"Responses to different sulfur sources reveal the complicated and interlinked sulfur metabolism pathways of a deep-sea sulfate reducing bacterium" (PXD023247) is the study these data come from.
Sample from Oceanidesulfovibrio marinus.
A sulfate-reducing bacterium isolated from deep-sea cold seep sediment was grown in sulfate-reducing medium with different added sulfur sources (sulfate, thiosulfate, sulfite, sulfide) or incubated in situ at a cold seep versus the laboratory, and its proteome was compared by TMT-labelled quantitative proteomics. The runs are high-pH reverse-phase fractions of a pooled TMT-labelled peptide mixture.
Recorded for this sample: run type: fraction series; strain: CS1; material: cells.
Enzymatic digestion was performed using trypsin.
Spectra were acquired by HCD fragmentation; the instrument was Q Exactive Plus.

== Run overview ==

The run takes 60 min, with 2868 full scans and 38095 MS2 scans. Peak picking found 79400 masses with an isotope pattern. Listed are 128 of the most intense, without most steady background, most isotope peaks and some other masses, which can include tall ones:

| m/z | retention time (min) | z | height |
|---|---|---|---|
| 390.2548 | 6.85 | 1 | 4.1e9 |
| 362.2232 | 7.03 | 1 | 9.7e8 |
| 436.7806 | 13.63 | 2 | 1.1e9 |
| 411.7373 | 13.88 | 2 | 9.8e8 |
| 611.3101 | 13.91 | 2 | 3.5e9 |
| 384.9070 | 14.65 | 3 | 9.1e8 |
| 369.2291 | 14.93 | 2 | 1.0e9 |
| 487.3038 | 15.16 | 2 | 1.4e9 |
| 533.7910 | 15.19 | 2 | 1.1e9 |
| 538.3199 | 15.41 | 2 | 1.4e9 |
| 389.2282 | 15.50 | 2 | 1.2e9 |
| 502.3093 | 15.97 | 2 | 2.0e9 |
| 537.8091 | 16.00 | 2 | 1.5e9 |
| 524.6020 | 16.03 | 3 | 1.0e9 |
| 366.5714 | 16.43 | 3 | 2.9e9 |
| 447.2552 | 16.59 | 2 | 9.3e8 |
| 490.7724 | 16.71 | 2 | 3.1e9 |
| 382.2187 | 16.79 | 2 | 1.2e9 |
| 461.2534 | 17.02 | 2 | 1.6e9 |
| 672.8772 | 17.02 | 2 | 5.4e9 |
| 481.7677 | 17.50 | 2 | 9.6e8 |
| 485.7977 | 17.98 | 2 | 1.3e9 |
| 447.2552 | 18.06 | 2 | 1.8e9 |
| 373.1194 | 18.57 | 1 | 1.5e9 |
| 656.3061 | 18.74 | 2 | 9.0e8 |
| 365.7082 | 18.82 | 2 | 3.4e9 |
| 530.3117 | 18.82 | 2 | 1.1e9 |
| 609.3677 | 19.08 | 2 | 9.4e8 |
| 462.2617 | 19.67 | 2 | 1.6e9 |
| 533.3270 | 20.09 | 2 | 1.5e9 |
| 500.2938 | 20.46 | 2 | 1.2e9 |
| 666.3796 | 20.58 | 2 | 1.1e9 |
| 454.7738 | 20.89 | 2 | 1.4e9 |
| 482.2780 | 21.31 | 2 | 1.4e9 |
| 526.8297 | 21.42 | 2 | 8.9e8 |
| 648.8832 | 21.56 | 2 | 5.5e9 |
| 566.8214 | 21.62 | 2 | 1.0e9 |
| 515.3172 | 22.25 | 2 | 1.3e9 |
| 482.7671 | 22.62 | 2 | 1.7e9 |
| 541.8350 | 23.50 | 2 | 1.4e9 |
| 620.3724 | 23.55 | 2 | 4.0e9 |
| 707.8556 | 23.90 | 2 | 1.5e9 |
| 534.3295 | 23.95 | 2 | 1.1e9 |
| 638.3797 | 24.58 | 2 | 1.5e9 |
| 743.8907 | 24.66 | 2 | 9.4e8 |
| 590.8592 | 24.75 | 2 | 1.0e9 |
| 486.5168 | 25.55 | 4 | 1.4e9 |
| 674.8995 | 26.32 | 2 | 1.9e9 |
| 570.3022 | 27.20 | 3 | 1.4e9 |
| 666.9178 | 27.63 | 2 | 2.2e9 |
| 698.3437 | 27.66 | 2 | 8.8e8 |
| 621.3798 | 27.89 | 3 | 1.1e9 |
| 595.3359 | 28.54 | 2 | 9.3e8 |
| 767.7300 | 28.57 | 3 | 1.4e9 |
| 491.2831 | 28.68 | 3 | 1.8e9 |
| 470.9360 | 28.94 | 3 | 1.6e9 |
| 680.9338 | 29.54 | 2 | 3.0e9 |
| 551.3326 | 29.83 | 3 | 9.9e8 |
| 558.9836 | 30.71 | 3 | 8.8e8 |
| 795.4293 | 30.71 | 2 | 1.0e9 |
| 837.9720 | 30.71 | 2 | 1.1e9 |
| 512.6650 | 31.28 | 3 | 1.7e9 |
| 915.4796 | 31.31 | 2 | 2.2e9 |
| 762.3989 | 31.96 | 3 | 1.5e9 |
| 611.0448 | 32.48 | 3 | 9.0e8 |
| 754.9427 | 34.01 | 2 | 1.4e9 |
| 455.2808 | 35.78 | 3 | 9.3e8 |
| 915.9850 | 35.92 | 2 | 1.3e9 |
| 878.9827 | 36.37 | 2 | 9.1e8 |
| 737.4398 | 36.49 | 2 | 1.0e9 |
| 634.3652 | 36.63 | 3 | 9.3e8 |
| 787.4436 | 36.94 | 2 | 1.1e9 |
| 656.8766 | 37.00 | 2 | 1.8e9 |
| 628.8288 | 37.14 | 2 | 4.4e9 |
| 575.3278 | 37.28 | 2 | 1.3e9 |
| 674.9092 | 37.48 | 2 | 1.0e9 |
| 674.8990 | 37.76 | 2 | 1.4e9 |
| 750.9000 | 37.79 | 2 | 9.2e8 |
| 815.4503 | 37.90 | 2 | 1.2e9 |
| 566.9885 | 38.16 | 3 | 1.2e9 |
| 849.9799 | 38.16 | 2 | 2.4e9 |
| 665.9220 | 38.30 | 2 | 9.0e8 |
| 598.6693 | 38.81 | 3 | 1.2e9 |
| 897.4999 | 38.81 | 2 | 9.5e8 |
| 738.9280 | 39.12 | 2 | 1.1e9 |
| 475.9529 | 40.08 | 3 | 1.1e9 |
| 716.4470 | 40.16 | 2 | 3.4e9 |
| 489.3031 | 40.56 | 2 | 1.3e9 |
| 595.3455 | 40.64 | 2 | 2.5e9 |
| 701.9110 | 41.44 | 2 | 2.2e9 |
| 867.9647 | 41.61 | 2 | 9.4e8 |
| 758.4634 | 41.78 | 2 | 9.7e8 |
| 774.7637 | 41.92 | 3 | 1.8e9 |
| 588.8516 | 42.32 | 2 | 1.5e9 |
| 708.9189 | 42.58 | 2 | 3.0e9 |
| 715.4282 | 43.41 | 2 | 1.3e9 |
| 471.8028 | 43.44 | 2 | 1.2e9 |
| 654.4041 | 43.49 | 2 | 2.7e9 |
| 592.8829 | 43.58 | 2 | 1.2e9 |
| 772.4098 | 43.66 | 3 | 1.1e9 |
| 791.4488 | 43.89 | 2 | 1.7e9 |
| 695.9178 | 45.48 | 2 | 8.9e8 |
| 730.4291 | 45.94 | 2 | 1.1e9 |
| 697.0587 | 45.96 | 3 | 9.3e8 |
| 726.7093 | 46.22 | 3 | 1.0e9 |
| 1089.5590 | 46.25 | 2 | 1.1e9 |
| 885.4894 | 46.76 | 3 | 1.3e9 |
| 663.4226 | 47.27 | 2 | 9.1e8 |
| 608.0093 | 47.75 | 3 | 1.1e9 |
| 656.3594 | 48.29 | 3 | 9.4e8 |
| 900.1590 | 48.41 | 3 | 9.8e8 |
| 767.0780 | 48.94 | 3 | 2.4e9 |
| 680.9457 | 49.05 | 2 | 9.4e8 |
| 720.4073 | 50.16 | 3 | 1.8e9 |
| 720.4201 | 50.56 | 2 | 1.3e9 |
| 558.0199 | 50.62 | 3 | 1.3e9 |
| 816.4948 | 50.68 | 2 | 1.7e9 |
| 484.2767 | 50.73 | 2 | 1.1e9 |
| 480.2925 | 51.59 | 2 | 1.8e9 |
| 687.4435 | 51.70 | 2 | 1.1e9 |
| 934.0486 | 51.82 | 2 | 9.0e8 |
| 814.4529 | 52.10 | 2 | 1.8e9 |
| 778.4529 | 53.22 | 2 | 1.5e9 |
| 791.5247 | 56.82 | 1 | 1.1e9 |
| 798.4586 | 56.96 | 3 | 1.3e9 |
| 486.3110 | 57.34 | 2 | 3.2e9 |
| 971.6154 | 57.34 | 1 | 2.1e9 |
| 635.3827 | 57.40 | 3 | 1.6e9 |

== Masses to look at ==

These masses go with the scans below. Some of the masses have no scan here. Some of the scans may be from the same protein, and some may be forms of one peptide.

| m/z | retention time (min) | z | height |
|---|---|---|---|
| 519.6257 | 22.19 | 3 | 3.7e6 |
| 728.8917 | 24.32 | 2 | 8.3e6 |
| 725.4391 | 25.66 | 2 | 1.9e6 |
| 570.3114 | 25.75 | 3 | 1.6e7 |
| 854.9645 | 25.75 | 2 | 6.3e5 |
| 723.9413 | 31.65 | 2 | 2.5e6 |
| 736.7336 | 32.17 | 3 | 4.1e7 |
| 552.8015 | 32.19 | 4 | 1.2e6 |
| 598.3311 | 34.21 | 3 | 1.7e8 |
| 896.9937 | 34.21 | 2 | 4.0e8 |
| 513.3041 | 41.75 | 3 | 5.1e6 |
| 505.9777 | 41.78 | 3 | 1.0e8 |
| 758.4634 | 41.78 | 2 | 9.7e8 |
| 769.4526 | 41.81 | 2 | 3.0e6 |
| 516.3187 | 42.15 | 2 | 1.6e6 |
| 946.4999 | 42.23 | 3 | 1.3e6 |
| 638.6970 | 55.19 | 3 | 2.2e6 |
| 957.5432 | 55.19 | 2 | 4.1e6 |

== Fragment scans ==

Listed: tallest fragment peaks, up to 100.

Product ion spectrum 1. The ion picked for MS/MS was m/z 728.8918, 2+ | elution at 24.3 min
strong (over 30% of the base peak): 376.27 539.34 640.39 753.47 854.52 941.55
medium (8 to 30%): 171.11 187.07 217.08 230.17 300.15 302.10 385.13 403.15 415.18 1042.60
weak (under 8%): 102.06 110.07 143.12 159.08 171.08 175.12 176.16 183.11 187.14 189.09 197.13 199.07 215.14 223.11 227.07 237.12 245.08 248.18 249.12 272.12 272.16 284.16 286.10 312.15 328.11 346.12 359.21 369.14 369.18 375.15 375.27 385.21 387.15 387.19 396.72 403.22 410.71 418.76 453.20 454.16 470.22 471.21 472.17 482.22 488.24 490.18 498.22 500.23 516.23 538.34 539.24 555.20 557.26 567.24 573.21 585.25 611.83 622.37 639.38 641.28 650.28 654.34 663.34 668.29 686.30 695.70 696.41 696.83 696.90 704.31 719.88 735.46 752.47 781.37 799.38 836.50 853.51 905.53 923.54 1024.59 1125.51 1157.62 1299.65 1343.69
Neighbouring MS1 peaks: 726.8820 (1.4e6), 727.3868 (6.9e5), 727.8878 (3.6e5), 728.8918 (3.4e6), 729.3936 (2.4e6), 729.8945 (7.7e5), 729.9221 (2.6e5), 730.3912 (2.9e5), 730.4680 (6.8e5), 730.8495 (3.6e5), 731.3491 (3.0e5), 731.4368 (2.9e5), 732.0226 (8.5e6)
Explained peaks:
102.06  immonium E
143.12  a2
159.08  int GE-28
171.08  int TS-18
171.11  b2
187.07  int GE
187.14  int TL-28
189.09  int TS
197.13  int TL-18
199.07  int DT-18
215.14  int TL
217.08  int DT
227.07  int ED-18
230.17  tag ion
245.08  int ED
272.16  a3
300.15  b3
302.10  int GED
328.11  int EDT-18
346.12  int EDT
376.27  y1
387.19  a4
403.15  int GEDT
403.22  int TSTL
415.18  b4
418.76  y5-18^2
488.24  a5
498.22  b5-18
516.23  b5
539.34  y2
585.25  b6-18
622.37  y3-18
640.39  y3
663.34  y10-18^2
686.30  b7-18
704.31  b7
719.88  precursor-18^2
735.46  y4-18
753.47  y4
799.38  b8-18
836.50  y5-18
854.52  y5
923.54  y6-18
941.55  y6
1024.59  y7-18
1042.60  y7
1157.62  y8
1343.69  y10
Possible sequences:
  IGEDTSTLTYK(+229.16): confident, 99%
From: Acetate kinase (ackA, A0A6P1ZHA9)

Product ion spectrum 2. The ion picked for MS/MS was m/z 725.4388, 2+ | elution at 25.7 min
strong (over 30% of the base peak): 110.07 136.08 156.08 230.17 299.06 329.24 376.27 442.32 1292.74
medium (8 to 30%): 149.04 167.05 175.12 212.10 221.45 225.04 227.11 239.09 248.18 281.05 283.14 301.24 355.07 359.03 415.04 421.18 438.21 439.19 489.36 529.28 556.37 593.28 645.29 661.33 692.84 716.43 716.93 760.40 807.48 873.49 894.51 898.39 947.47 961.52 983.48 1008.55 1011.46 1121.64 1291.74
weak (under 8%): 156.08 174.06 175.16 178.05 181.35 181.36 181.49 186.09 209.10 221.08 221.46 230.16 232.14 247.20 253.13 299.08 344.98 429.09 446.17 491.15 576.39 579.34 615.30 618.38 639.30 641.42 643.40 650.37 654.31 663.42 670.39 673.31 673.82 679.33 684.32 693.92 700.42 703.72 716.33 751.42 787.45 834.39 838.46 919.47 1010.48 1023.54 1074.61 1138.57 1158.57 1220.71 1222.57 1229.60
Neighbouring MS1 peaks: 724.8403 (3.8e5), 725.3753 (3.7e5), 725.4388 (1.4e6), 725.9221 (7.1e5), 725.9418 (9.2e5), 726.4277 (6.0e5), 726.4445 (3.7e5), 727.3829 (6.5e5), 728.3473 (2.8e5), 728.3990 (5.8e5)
Explained peaks:
230.17  tag ion
301.24  a1
329.24  b1
376.27  y1
442.32  b2
489.36  y2
556.37  b3
576.39  y3
643.40  b4
663.42  y4
700.42  b5
716.43  precursor-18^2
716.93  precursor-17^2
787.45  b6
807.48  y6
894.51  y7
961.52  b8
1008.55  y8
1074.61  b9
1121.64  y9
Possible sequences:
  (+229.16)-VINSGSSSIK(+229.16): confident, 99%
From: Acetate kinase (ackA, A0A6P1ZHA9)

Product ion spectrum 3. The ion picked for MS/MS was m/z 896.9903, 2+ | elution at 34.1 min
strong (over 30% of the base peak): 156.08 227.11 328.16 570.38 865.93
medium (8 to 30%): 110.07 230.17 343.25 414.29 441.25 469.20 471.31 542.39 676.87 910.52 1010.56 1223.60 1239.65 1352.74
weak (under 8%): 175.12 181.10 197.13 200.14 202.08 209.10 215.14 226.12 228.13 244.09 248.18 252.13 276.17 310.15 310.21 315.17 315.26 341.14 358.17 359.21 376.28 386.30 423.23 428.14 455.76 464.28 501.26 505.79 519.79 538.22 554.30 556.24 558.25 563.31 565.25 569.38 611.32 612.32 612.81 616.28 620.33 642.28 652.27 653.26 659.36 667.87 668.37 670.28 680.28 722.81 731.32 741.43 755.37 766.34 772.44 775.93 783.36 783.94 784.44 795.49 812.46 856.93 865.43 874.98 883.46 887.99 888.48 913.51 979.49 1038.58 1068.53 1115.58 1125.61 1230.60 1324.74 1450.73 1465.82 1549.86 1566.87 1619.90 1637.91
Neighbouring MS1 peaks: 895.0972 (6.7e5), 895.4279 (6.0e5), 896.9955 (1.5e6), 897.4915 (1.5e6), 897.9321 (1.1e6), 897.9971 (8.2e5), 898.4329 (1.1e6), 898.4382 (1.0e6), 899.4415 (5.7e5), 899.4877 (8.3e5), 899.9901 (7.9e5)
Explained peaks:
110.07  immonium H
156.08  y1
197.13  int VP
200.14  int NI-28
202.08  int SN
209.10  y2-18
215.14  int IT
226.12  int PQ
227.11  y2
228.13  int NI
230.17  tag ion
244.09  int QD
310.15  y3-18
315.17  int SNI
315.26  a1
328.16  y3
341.14  int PQD
343.25  b1
386.30  a2
414.29  b2
423.23  y4-18
441.25  y4
469.20  int PQDQ
471.31  b3
542.39  a4
556.24  int PQDQS
570.38  b4
668.37  y6
670.28  int PQDQSN
795.49  b6
883.46  y8
887.99  precursor-18^2
888.48  precursor-17^2
910.52  b7
1038.58  b8
1125.61  b9
1223.60  y11
1239.65  b10
1324.74  a11
1352.74  b11
1450.73  y14
1465.82  b12
1566.87  b13
1619.90  b14-18
1637.91  b14
Possible sequences:
  (+229.16)-LAGVPQDQSNIITAH: confident, 99%
From: Acetate kinase (ackA, A0A6P1ZHA9)

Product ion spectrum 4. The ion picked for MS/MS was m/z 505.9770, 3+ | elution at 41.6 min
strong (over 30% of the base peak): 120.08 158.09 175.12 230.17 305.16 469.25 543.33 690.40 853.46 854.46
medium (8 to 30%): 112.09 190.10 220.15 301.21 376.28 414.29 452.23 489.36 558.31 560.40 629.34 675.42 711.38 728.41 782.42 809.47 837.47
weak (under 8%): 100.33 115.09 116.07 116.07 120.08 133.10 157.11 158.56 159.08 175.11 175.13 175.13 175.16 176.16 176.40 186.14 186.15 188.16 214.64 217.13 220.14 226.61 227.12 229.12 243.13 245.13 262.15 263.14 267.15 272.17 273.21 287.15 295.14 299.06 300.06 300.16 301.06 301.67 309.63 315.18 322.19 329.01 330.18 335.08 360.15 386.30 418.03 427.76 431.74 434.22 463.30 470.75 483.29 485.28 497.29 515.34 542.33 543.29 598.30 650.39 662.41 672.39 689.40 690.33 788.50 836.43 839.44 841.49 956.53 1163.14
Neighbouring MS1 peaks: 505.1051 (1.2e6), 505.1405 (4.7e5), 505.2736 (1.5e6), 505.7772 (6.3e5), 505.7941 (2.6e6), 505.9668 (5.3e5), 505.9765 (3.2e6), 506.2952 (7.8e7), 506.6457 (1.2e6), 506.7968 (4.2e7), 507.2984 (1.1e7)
Explained peaks:
230.17  tag ion
376.28  y1
489.36  y2
558.31  b3
560.40  y3
629.34  b4
675.42  y4
711.38  b5-17
728.41  b5
788.50  y5
841.49  b6
956.53  b7
Possible sequences:
  (+229.16)-VNDAVIDAIK(+229.16): probable, 90%
From: Acetate kinase (ackA, A0A6P1ZHA9)

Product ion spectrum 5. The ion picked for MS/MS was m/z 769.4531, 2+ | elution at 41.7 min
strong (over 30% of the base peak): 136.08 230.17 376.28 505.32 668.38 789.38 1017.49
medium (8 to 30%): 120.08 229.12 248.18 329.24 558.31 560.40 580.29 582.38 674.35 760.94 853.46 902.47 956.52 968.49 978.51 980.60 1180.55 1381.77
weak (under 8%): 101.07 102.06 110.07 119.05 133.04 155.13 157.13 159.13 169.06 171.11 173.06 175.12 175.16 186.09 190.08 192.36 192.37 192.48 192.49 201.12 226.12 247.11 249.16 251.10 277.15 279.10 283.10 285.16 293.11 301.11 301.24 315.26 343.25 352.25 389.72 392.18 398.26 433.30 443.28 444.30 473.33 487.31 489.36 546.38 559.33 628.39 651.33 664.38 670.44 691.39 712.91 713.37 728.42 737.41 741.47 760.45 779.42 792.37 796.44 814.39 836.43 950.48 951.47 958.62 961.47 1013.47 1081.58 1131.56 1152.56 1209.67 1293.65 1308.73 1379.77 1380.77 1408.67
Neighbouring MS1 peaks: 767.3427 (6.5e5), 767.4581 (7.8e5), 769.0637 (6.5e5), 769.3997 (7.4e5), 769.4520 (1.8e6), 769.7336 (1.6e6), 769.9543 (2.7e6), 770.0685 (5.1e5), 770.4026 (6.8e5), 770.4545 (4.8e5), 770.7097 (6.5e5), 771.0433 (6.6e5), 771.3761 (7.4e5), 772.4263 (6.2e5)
Explained peaks: none
Possible sequences: unknown

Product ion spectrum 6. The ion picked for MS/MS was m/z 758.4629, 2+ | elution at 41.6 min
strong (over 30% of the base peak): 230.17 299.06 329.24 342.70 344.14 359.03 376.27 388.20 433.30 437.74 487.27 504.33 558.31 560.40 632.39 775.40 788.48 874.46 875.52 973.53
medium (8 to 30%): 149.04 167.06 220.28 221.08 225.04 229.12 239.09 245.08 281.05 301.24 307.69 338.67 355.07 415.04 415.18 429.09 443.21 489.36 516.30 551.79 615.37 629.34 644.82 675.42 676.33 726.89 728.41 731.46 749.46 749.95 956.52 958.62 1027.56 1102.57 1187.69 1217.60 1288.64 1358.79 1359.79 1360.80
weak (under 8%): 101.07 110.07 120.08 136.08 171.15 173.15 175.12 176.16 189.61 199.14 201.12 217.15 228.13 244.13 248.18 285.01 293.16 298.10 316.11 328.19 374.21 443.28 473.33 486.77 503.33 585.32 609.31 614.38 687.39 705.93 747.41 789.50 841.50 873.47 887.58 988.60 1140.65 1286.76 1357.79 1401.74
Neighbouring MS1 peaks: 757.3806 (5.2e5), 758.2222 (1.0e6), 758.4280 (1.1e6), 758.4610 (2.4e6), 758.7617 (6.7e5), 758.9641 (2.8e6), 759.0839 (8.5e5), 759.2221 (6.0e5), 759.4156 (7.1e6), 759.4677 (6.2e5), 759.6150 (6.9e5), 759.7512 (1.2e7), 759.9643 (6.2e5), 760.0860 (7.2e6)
Same neutral mass as scan 4, at another charge and at about the same time. The peaks in common include that scan's b4, b5, b6, b7, y1, y2, y3 and y4.
Explained peaks:
230.17  tag ion
301.24  a1
328.19  int VID
329.24  b1
376.27  y1
443.28  b2
489.36  y2
558.31  b3
560.40  y3
629.34  b4
675.42  y4
728.41  b5
749.46  precursor-18^2
749.95  precursor-17^2
841.50  b6
887.58  y6
956.52  b7
958.62  y7
1027.56  b8
1140.65  b9
1187.69  y9
Possible sequences:
  (+229.16)-VNDAVIDAIK(+229.16): confident, 99%
From: Acetate kinase (ackA, A0A6P1ZHA9)
Another precursor seems to contribute: (+229.16)-SAQC(+57.02)VVVEDAISGVQAGK(+229.16), charge 3, m/z 759.42; its peaks: y2 433.30, y3 504.33, b3 516.30, y4 632.39, b4 676.33, y5 731.46, b5 775.40, y6 788.48, b6 874.46, b7 973.53, y8 988.60, b8 1102.57, b9 1217.60, b10 1288.64

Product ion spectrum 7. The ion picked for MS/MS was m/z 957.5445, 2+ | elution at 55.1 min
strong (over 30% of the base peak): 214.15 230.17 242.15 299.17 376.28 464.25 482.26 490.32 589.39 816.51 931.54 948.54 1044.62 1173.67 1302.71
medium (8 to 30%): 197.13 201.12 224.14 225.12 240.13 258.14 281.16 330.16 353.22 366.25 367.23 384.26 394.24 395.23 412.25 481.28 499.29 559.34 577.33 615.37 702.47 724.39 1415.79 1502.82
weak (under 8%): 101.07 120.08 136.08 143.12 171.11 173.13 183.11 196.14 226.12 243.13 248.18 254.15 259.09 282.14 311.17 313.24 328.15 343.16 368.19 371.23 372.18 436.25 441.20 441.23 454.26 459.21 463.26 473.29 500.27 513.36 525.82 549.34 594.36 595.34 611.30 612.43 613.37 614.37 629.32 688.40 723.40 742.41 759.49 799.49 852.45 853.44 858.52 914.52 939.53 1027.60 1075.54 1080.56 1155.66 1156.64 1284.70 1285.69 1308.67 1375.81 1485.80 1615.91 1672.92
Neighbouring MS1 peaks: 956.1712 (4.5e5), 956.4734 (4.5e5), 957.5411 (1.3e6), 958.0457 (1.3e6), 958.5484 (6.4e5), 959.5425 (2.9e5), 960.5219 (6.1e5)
Explained peaks:
101.07  a1
143.12  int LG-28
171.11  int LG
173.13  int LS-28
183.11  int LS-18
201.12  int LS
214.15  a2
224.14  b2-18
225.12  b2-17
230.17  tag ion
240.13  int GLS-18
242.15  b2
243.13  int LE
258.14  int GLS
259.09  int EE
281.16  b3-18
282.14  b3-17
299.17  b3
330.16  int SLE
343.16  int LDN
371.23  int LGLS
372.18  int LEE
376.28  y1
384.26  a4
394.24  b4-18
395.23  b4-17
412.25  b4
459.21  int SLEE
473.29  y2-17
481.28  b5-18
482.26  b5-17
490.32  y2
499.29  b5
589.39  y3
594.36  b6-18
595.34  b6-17
702.47  y4
723.40  b7-18
724.39  b7-17
799.49  y5-17
816.51  y5
852.45  b8-18
853.44  b8-17
931.54  y6
948.54  precursor-18^2
1027.60  y7-17
1044.62  y7
1080.56  b10-18
1155.66  y8-18
1156.64  y8-17
1173.67  y8
1284.70  y9-18
1285.69  y9-17
1302.71  y9
1308.67  b12-17
1415.79  y10
1485.80  y11-17
1502.82  y11
1615.91  y12
1672.92  y13
Possible sequences:
  QLGLSLEELDNLVNK(+229.16): confident, 99%
From: Acetate kinase (ackA, A0A6P1ZHA9)

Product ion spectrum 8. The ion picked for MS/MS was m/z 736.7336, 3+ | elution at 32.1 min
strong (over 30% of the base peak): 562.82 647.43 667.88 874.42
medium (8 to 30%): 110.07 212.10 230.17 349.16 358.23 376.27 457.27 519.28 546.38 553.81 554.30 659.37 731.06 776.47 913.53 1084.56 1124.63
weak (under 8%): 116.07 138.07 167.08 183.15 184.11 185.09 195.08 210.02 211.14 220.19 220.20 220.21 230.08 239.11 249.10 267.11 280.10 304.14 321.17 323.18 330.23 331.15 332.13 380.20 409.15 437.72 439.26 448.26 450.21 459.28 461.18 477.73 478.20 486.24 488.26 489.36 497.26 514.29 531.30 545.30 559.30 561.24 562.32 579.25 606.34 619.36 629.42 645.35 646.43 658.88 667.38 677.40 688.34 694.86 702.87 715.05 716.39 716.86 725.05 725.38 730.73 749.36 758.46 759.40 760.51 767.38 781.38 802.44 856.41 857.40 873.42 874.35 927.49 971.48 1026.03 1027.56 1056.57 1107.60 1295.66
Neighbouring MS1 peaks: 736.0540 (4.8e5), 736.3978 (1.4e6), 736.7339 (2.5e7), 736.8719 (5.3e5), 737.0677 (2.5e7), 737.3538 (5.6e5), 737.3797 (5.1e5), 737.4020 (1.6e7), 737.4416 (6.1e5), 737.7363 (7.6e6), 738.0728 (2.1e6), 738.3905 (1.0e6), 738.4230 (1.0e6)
Explained peaks:
110.07  immonium H
183.15  int PL-28
184.11  int PN-28
211.14  int PL
212.10  int PN
230.08  int ND
230.17  tag ion
239.11  int HE-28
249.10  int HE-18
267.11  int HE
330.23  a1
349.16  int PNH
358.23  b1
376.27  y1
448.26  y6-18^2
457.27  y6^2
459.28  b2
478.20  int PNHE
489.36  y2
514.29  y7^2
546.38  y3
553.81  y8-18^2
554.30  y8-17^2
559.30  int PLPNH
562.82  y8^2
579.25  int PNHET
619.36  y9^2
629.42  y4-18
645.35  b3
647.43  y4
658.88  y10-18^2
659.37  y10-17^2
667.88  y10^2
688.34  int PLPNHE
716.39  y11-18^2
716.86  b10^2
730.73  precursor-18^3
731.06  precursor-17^3
758.46  y5-18
759.40  b4
776.47  y5
781.38  b11^2
856.41  b5-18
857.40  b5-17
874.42  b5
913.53  y6
971.48  b6
1027.56  y7
1056.57  a7
1084.56  b7
1107.60  y8-17
1124.63  y8
1295.66  b9
Possible sequences:
  (+229.16)-QTWNDPLPNHETGLK(+229.16): confident, 99%
From: Acetate kinase (ackA, A0A6P1ZHA9)

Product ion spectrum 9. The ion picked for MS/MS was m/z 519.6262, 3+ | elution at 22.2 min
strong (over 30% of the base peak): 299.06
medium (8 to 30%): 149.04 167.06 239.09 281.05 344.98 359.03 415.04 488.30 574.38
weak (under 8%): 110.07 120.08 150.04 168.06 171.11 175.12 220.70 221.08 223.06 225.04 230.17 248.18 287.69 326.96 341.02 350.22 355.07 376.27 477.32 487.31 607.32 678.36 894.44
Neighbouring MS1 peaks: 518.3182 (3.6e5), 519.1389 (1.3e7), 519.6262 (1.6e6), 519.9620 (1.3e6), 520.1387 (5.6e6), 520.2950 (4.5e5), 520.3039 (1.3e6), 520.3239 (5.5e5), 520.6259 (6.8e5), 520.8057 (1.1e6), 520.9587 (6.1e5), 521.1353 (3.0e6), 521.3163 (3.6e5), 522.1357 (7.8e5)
Explained peaks:
110.07  immonium H
120.08  immonium F
230.17  tag ion
287.69  y3^2
350.22  b3
376.27  y1
477.32  y2
574.38  y3
607.32  b6
678.36  b7
894.44  b9-18
Possible sequences:
  VLHAGEAFSAPTK(+229.16): probable, 90%
From: Acetate kinase (ackA, A0A6P1ZHA9)

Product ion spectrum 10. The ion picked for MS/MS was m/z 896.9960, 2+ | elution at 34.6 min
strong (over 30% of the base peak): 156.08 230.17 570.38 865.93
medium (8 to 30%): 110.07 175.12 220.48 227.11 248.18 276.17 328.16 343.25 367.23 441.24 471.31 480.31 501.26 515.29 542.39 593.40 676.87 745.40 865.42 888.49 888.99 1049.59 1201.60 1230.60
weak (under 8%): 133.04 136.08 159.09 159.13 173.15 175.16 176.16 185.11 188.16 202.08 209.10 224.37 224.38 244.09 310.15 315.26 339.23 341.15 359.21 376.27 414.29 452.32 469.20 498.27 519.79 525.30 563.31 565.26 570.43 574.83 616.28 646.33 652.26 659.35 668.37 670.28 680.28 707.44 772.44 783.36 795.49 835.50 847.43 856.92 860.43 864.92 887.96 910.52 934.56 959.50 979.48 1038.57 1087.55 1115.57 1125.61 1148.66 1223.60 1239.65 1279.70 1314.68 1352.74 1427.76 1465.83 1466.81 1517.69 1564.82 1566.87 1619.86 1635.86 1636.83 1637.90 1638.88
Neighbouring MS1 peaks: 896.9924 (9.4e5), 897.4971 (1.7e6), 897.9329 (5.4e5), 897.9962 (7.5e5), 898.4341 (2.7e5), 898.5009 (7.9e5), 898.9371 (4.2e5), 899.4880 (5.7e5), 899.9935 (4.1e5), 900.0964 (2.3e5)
Same precursor as scan 3. Shared peaks include scan 3's b13, b14, y1, y2, y3, y4, y6 and y11.
Explained peaks:
110.07  immonium H
156.08  y1
209.10  y2-18
227.11  y2
230.17  tag ion
310.15  y3-18
315.26  a1
328.16  y3
341.15  int PQD
343.25  b1
414.29  b2
441.24  y4
469.20  int PQDQ
471.31  b3
542.39  a4
570.38  b4
668.37  y6
670.28  int PQDQSN
795.49  b6
910.52  b7
1038.57  b8
1125.61  b9
1223.60  y11
1239.65  b10
1352.74  b11
1465.83  b12
1566.87  b13
1637.90  b14
Possible sequences:
  (+229.16)-LAGVPQDQSNIITAH: confident, 99%
From: Acetate kinase (ackA, A0A6P1ZHA9)

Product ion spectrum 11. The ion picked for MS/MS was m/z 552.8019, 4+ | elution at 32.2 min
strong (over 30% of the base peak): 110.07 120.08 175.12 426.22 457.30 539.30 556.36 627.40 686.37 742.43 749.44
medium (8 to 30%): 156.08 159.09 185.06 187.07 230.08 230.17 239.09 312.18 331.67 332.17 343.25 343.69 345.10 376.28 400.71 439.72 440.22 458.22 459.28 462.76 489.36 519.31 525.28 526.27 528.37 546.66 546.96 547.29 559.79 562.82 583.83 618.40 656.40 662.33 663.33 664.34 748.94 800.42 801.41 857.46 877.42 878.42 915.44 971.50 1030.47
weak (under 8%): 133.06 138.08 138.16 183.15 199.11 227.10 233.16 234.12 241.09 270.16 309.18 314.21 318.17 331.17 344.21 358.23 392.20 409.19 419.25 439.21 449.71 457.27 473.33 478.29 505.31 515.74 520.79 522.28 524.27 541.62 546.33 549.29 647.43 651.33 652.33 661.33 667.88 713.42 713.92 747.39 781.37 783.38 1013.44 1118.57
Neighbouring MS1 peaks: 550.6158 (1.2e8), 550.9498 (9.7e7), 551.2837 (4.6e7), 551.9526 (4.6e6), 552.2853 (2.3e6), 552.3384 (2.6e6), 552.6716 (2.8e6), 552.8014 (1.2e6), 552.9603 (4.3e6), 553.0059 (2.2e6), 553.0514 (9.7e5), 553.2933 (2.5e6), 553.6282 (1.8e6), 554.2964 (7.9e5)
Same neutral mass as scan 8, at another charge and at about the same time. The peaks in common include that scan's b1, b2, y1, y2, y4, y6^2, y8^2 and y10^2.
Explained peaks:
110.07  immonium H
159.09  immonium W
230.17  tag ion
358.23  b1
376.28  y1
457.27  y6^2
459.28  b2
489.36  y2
528.37  y3-18
562.82  y8^2
647.43  y4
667.88  y10^2
Possible sequences:
  (+229.16)-QTWNDPLPNHETGLK(+229.16): probable, 90%
From: Acetate kinase (ackA, A0A6P1ZHA9)

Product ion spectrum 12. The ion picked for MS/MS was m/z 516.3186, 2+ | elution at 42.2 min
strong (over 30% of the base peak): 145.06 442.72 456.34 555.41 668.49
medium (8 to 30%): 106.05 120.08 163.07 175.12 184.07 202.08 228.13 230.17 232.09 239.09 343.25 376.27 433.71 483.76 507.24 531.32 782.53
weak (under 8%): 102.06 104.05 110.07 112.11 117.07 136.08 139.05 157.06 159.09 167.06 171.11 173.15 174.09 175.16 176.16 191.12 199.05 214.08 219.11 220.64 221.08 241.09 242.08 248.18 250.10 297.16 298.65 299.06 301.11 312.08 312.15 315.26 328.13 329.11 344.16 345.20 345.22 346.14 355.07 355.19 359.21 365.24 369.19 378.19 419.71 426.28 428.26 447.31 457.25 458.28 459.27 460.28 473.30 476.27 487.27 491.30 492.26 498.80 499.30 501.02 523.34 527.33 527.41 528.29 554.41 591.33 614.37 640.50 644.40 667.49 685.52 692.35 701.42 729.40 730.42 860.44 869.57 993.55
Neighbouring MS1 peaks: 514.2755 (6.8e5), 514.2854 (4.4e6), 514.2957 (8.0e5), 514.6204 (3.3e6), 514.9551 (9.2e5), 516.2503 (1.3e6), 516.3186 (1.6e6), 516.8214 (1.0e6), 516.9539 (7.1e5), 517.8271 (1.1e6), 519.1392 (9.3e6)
Explained peaks:
106.05  y1
145.06  y2-18
163.07  y2
230.17  tag ion
232.09  y3-18
250.10  y3
315.26  a1
343.25  b1
346.14  y4-18
456.34  b2
527.41  a3
555.41  b3
640.50  a4
668.49  b4
782.53  b5
869.57  b6
Possible sequences:
  (+229.16)-ILVINSGS: confident, 99%
From: Acetate kinase (ackA, A0A6P1ZHA9)

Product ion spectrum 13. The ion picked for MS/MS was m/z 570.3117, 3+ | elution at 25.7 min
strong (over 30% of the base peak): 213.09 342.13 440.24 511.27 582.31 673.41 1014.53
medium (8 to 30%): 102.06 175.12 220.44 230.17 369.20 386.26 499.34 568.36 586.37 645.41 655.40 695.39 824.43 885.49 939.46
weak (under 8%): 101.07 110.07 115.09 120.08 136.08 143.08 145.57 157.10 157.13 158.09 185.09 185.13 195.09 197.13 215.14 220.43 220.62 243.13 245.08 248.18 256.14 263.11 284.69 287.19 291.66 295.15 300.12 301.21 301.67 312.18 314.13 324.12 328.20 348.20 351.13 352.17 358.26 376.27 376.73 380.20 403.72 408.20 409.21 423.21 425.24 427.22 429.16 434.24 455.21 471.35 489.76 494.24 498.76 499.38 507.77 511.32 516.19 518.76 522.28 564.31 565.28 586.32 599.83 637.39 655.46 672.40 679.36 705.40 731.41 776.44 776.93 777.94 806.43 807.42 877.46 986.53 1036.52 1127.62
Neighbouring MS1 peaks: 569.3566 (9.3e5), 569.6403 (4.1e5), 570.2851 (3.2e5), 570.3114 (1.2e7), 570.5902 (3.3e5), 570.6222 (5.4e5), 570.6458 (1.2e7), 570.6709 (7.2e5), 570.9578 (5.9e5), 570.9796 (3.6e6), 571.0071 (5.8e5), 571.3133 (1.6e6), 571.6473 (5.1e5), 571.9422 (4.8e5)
Explained peaks:
102.06  immonium E
110.07  immonium H
115.09  int AA-28
143.08  int AA
157.10  int SP-28
157.13  int IA-28
158.09  y1-17
175.12  y1
185.09  int SP
185.13  int IA
195.09  int GH
213.09  int PD
215.14  int EI-28
220.62  y4^2
230.17  tag ion
243.13  int EI
245.08  int DE
256.14  y5^2
287.19  b1
291.66  y6^2
295.15  y2-17
300.12  int SPD
312.18  y2
324.12  int PDE-18
342.13  int PDE
348.20  y7^2
352.17  y3-17
358.26  a2
369.20  y3
386.26  b2
403.72  y8-18^2
423.21  y4-17
429.16  int SPDE
440.24  y4
455.21  int PDEI
471.35  a3
494.24  y5-17
499.34  b3
511.27  y5
518.76  y10^2
564.31  precursor-18^3
565.28  y6-17
568.36  b4-18
582.31  y6
586.37  b4
645.41  a5
655.40  b5-18
673.41  b5
695.39  y7
806.43  y8-18
824.43  y8
885.49  b7
939.46  y9
986.53  a8
1014.53  b8
1036.52  y10
1127.62  b9
Possible sequences:
  (+229.16)-GVISSPDEIAAAGHR: confident, 99%
From: Acetate kinase (ackA, A0A6P1ZHA9)

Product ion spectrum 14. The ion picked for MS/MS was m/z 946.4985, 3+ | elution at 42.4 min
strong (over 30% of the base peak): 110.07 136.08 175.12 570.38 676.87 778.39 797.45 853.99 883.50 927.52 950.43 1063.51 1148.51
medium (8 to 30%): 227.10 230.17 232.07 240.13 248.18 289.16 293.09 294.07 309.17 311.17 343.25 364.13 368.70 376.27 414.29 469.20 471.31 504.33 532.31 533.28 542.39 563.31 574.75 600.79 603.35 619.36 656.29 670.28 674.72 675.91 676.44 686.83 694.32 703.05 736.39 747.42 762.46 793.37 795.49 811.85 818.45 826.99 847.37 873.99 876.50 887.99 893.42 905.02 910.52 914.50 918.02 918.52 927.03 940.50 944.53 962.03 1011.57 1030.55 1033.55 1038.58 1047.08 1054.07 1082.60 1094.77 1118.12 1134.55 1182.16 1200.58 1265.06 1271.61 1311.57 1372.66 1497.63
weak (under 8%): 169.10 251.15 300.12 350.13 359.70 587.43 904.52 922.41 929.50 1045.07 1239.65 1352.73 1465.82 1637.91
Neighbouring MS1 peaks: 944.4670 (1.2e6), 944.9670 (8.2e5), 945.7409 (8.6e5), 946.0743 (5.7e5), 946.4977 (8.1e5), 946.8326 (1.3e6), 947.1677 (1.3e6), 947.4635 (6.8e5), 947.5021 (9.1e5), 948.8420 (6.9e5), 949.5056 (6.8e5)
Against scan 10, this peptide measures about 1044.50 Da heavier. Shared peaks include scan 10's b4, b6, b7, b8, b10, b11, b12 and b14. Moved by the same mass: scan 10's y1 to 1200.58 (y12 here), y2 to 1271.61 (y13 here), y3 to 1372.66 (y14 here).
Explained peaks:
110.07  immonium H
175.12  y1
230.17  tag ion
343.25  b1
414.29  b2
469.20  int PQDQ
471.31  b3
542.39  a4
570.38  b4
600.79  y12^2
670.28  int PQDQSN
686.83  y14^2
778.39  y8
795.49  b6
887.99  b15^2
893.42  y9
910.52  b7
940.50  precursor-18^3
944.53  b16^2
950.43  y10
1030.55  b18^2
1038.58  b8
1063.51  y11
1134.55  y22^2
1200.58  y12
1239.65  b10
1271.61  y13
1352.73  b11
1372.66  y14
1465.82  b12
1637.91  b14
Possible sequences:
  (+229.16)-LAGVPQDQSNIITAHLGN(+0.98)GSSMAAVR: confident, 99%
From: Acetate kinase (ackA, A0A6P1ZHA9)

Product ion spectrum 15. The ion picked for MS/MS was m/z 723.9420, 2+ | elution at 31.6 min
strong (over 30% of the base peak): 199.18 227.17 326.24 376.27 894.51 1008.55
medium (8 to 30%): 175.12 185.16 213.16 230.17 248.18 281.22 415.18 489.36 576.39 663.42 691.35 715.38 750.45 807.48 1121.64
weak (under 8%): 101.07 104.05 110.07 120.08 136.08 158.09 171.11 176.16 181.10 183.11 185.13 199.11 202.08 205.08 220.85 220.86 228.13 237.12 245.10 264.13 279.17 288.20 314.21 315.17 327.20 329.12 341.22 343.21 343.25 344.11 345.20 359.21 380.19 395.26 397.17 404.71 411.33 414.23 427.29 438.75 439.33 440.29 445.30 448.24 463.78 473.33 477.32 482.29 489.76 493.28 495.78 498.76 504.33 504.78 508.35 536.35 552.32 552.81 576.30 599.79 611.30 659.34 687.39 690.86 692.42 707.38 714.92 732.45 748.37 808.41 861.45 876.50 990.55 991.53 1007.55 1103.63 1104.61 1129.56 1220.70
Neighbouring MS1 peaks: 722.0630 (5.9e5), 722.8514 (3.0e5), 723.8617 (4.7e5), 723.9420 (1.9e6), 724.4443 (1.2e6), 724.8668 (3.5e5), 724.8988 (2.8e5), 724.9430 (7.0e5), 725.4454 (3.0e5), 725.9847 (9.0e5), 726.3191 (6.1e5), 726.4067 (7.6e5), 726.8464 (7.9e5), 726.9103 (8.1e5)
Against scan 2, the neutral mass is about 2.99 Da lighter. The peaks in common include scan 2's y1, y2, y3, y4, y6, y7, y8 and y9. Moved by the same mass: that scan's b1 to 326.24 (b3 here), b2 to 439.33 (b4 here).
Explained peaks:
185.16  int LV-28
199.18  a2
202.08  int NS
213.16  int LV
227.17  b2
228.13  int IN
230.17  tag ion
315.17  int INS
326.24  b3
327.20  int VIN
376.27  y1
411.33  a4
414.23  int VINS
438.75  y7-18^2
439.33  b4
440.29  int LVIN
489.36  y2
495.78  y8-18^2
504.78  y8^2
536.35  b5-17
552.32  y9-18^2
552.81  y9-17^2
576.39  y3
663.42  y4
732.45  y5-18
750.45  y5
807.48  y6
876.50  y7-18
894.51  y7
990.55  y8-18
991.53  y8-17
1008.55  y8
1103.63  y9-18
1104.61  y9-17
1121.64  y9
1220.70  y10
Possible sequences:
  ILVINSGSSSIK(+229.16): confident, 99%
From: Acetate kinase (ackA, A0A6P1ZHA9)

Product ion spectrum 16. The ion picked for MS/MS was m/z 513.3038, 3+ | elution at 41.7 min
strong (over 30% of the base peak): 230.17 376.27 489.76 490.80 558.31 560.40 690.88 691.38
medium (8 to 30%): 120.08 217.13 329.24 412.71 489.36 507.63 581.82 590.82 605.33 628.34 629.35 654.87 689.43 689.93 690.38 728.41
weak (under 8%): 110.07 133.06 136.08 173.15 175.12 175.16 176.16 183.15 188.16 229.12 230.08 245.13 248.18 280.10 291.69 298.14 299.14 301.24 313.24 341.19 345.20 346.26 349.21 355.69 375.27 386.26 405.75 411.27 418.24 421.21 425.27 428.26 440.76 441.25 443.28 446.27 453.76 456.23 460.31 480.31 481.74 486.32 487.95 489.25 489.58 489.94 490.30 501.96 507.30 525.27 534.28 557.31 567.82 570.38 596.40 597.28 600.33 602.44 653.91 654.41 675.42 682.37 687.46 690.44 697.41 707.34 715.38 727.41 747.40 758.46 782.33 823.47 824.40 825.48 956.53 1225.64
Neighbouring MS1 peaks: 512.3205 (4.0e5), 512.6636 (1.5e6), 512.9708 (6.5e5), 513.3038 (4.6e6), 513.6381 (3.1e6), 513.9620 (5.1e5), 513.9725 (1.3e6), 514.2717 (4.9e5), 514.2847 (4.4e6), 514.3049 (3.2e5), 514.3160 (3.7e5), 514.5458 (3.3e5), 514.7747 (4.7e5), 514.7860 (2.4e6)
Compared with scan 6, the neutral mass is about 21.98 Da heavier. Recurring here: scan 6's b1, b2, b3, b4, b5, y1, y2 and y3. Shifted by that mass: scan 6's y4 to 697.41.
Explained peaks:
230.17  tag ion
301.24  a1
329.24  b1
349.21  y4^2
376.27  y1
405.75  y5^2
421.21  int AVID(+21.98)
425.27  b2-18
443.28  b2
489.36  y2
490.80  y7^2
507.30  precursor-18^3
507.63  precursor-17^3
558.31  b3
560.40  y3
605.33  y9^2
629.35  b4
697.41  y4
728.41  b5
Possible sequences:
  (+229.16)-VNDAVIDAIK(+229.16) with a sodium ion in place of a proton (+21.982 Da) (unlocalised): probable, 90%
From: Acetate kinase (ackA, A0A6P1ZHA9)

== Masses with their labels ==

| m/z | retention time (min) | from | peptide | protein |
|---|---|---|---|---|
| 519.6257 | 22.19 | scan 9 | VLHAGEAFSAPTK(+229.16) | ackA |
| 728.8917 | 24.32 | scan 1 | IGEDTSTLTYK(+229.16) | ackA |
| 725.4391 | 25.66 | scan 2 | (+229.16)-VINSGSSSIK(+229.16) | ackA |
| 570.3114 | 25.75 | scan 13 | (+229.16)-GVISSPDEIAAAGHR | ackA |
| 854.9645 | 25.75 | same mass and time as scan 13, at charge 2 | (+229.16)-GVISSPDEIAAAGHR | ackA |
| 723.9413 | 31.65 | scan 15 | ILVINSGSSSIK(+229.16) | ackA |
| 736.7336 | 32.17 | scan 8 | (+229.16)-QTWNDPLPNHETGLK(+229.16) | ackA |
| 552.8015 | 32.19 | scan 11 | (+229.16)-QTWNDPLPNHETGLK(+229.16) | ackA |
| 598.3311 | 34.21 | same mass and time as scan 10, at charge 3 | (+229.16)-LAGVPQDQSNIITAH | ackA |
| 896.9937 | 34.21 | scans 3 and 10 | (+229.16)-LAGVPQDQSNIITAH | ackA |
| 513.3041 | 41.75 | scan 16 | (+229.16)-VNDAVIDAIK(+229.16) + a sodium ion in place of a proton (+21.982 Da) (site open) | ackA |
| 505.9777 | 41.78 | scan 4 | (+229.16)-VNDAVIDAIK(+229.16) | ackA |
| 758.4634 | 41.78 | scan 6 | (+229.16)-VNDAVIDAIK(+229.16) | ackA |
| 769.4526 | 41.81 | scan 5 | unknown | - |
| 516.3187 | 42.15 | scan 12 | (+229.16)-ILVINSGS | ackA |
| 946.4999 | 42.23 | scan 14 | (+229.16)-LAGVPQDQSNIITAHLGN(+0.98)GSSMAAVR | ackA |
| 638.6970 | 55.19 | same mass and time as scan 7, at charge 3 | QLGLSLEELDNLVNK(+229.16) | ackA |
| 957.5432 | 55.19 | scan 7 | QLGLSLEELDNLVNK(+229.16) | ackA |

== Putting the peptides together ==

- Scans 1, 2, 3, 4, 6, 7, 8, 9, 10, 11, 12, 13, 14, 15 and 16: 11 peptides of Acetate kinase (ackA, A0A6P1ZHA9). These scans cover residues 3-14, 37-47, 58-72, 84-121, 201-226 and 263-277 of its 404 residues.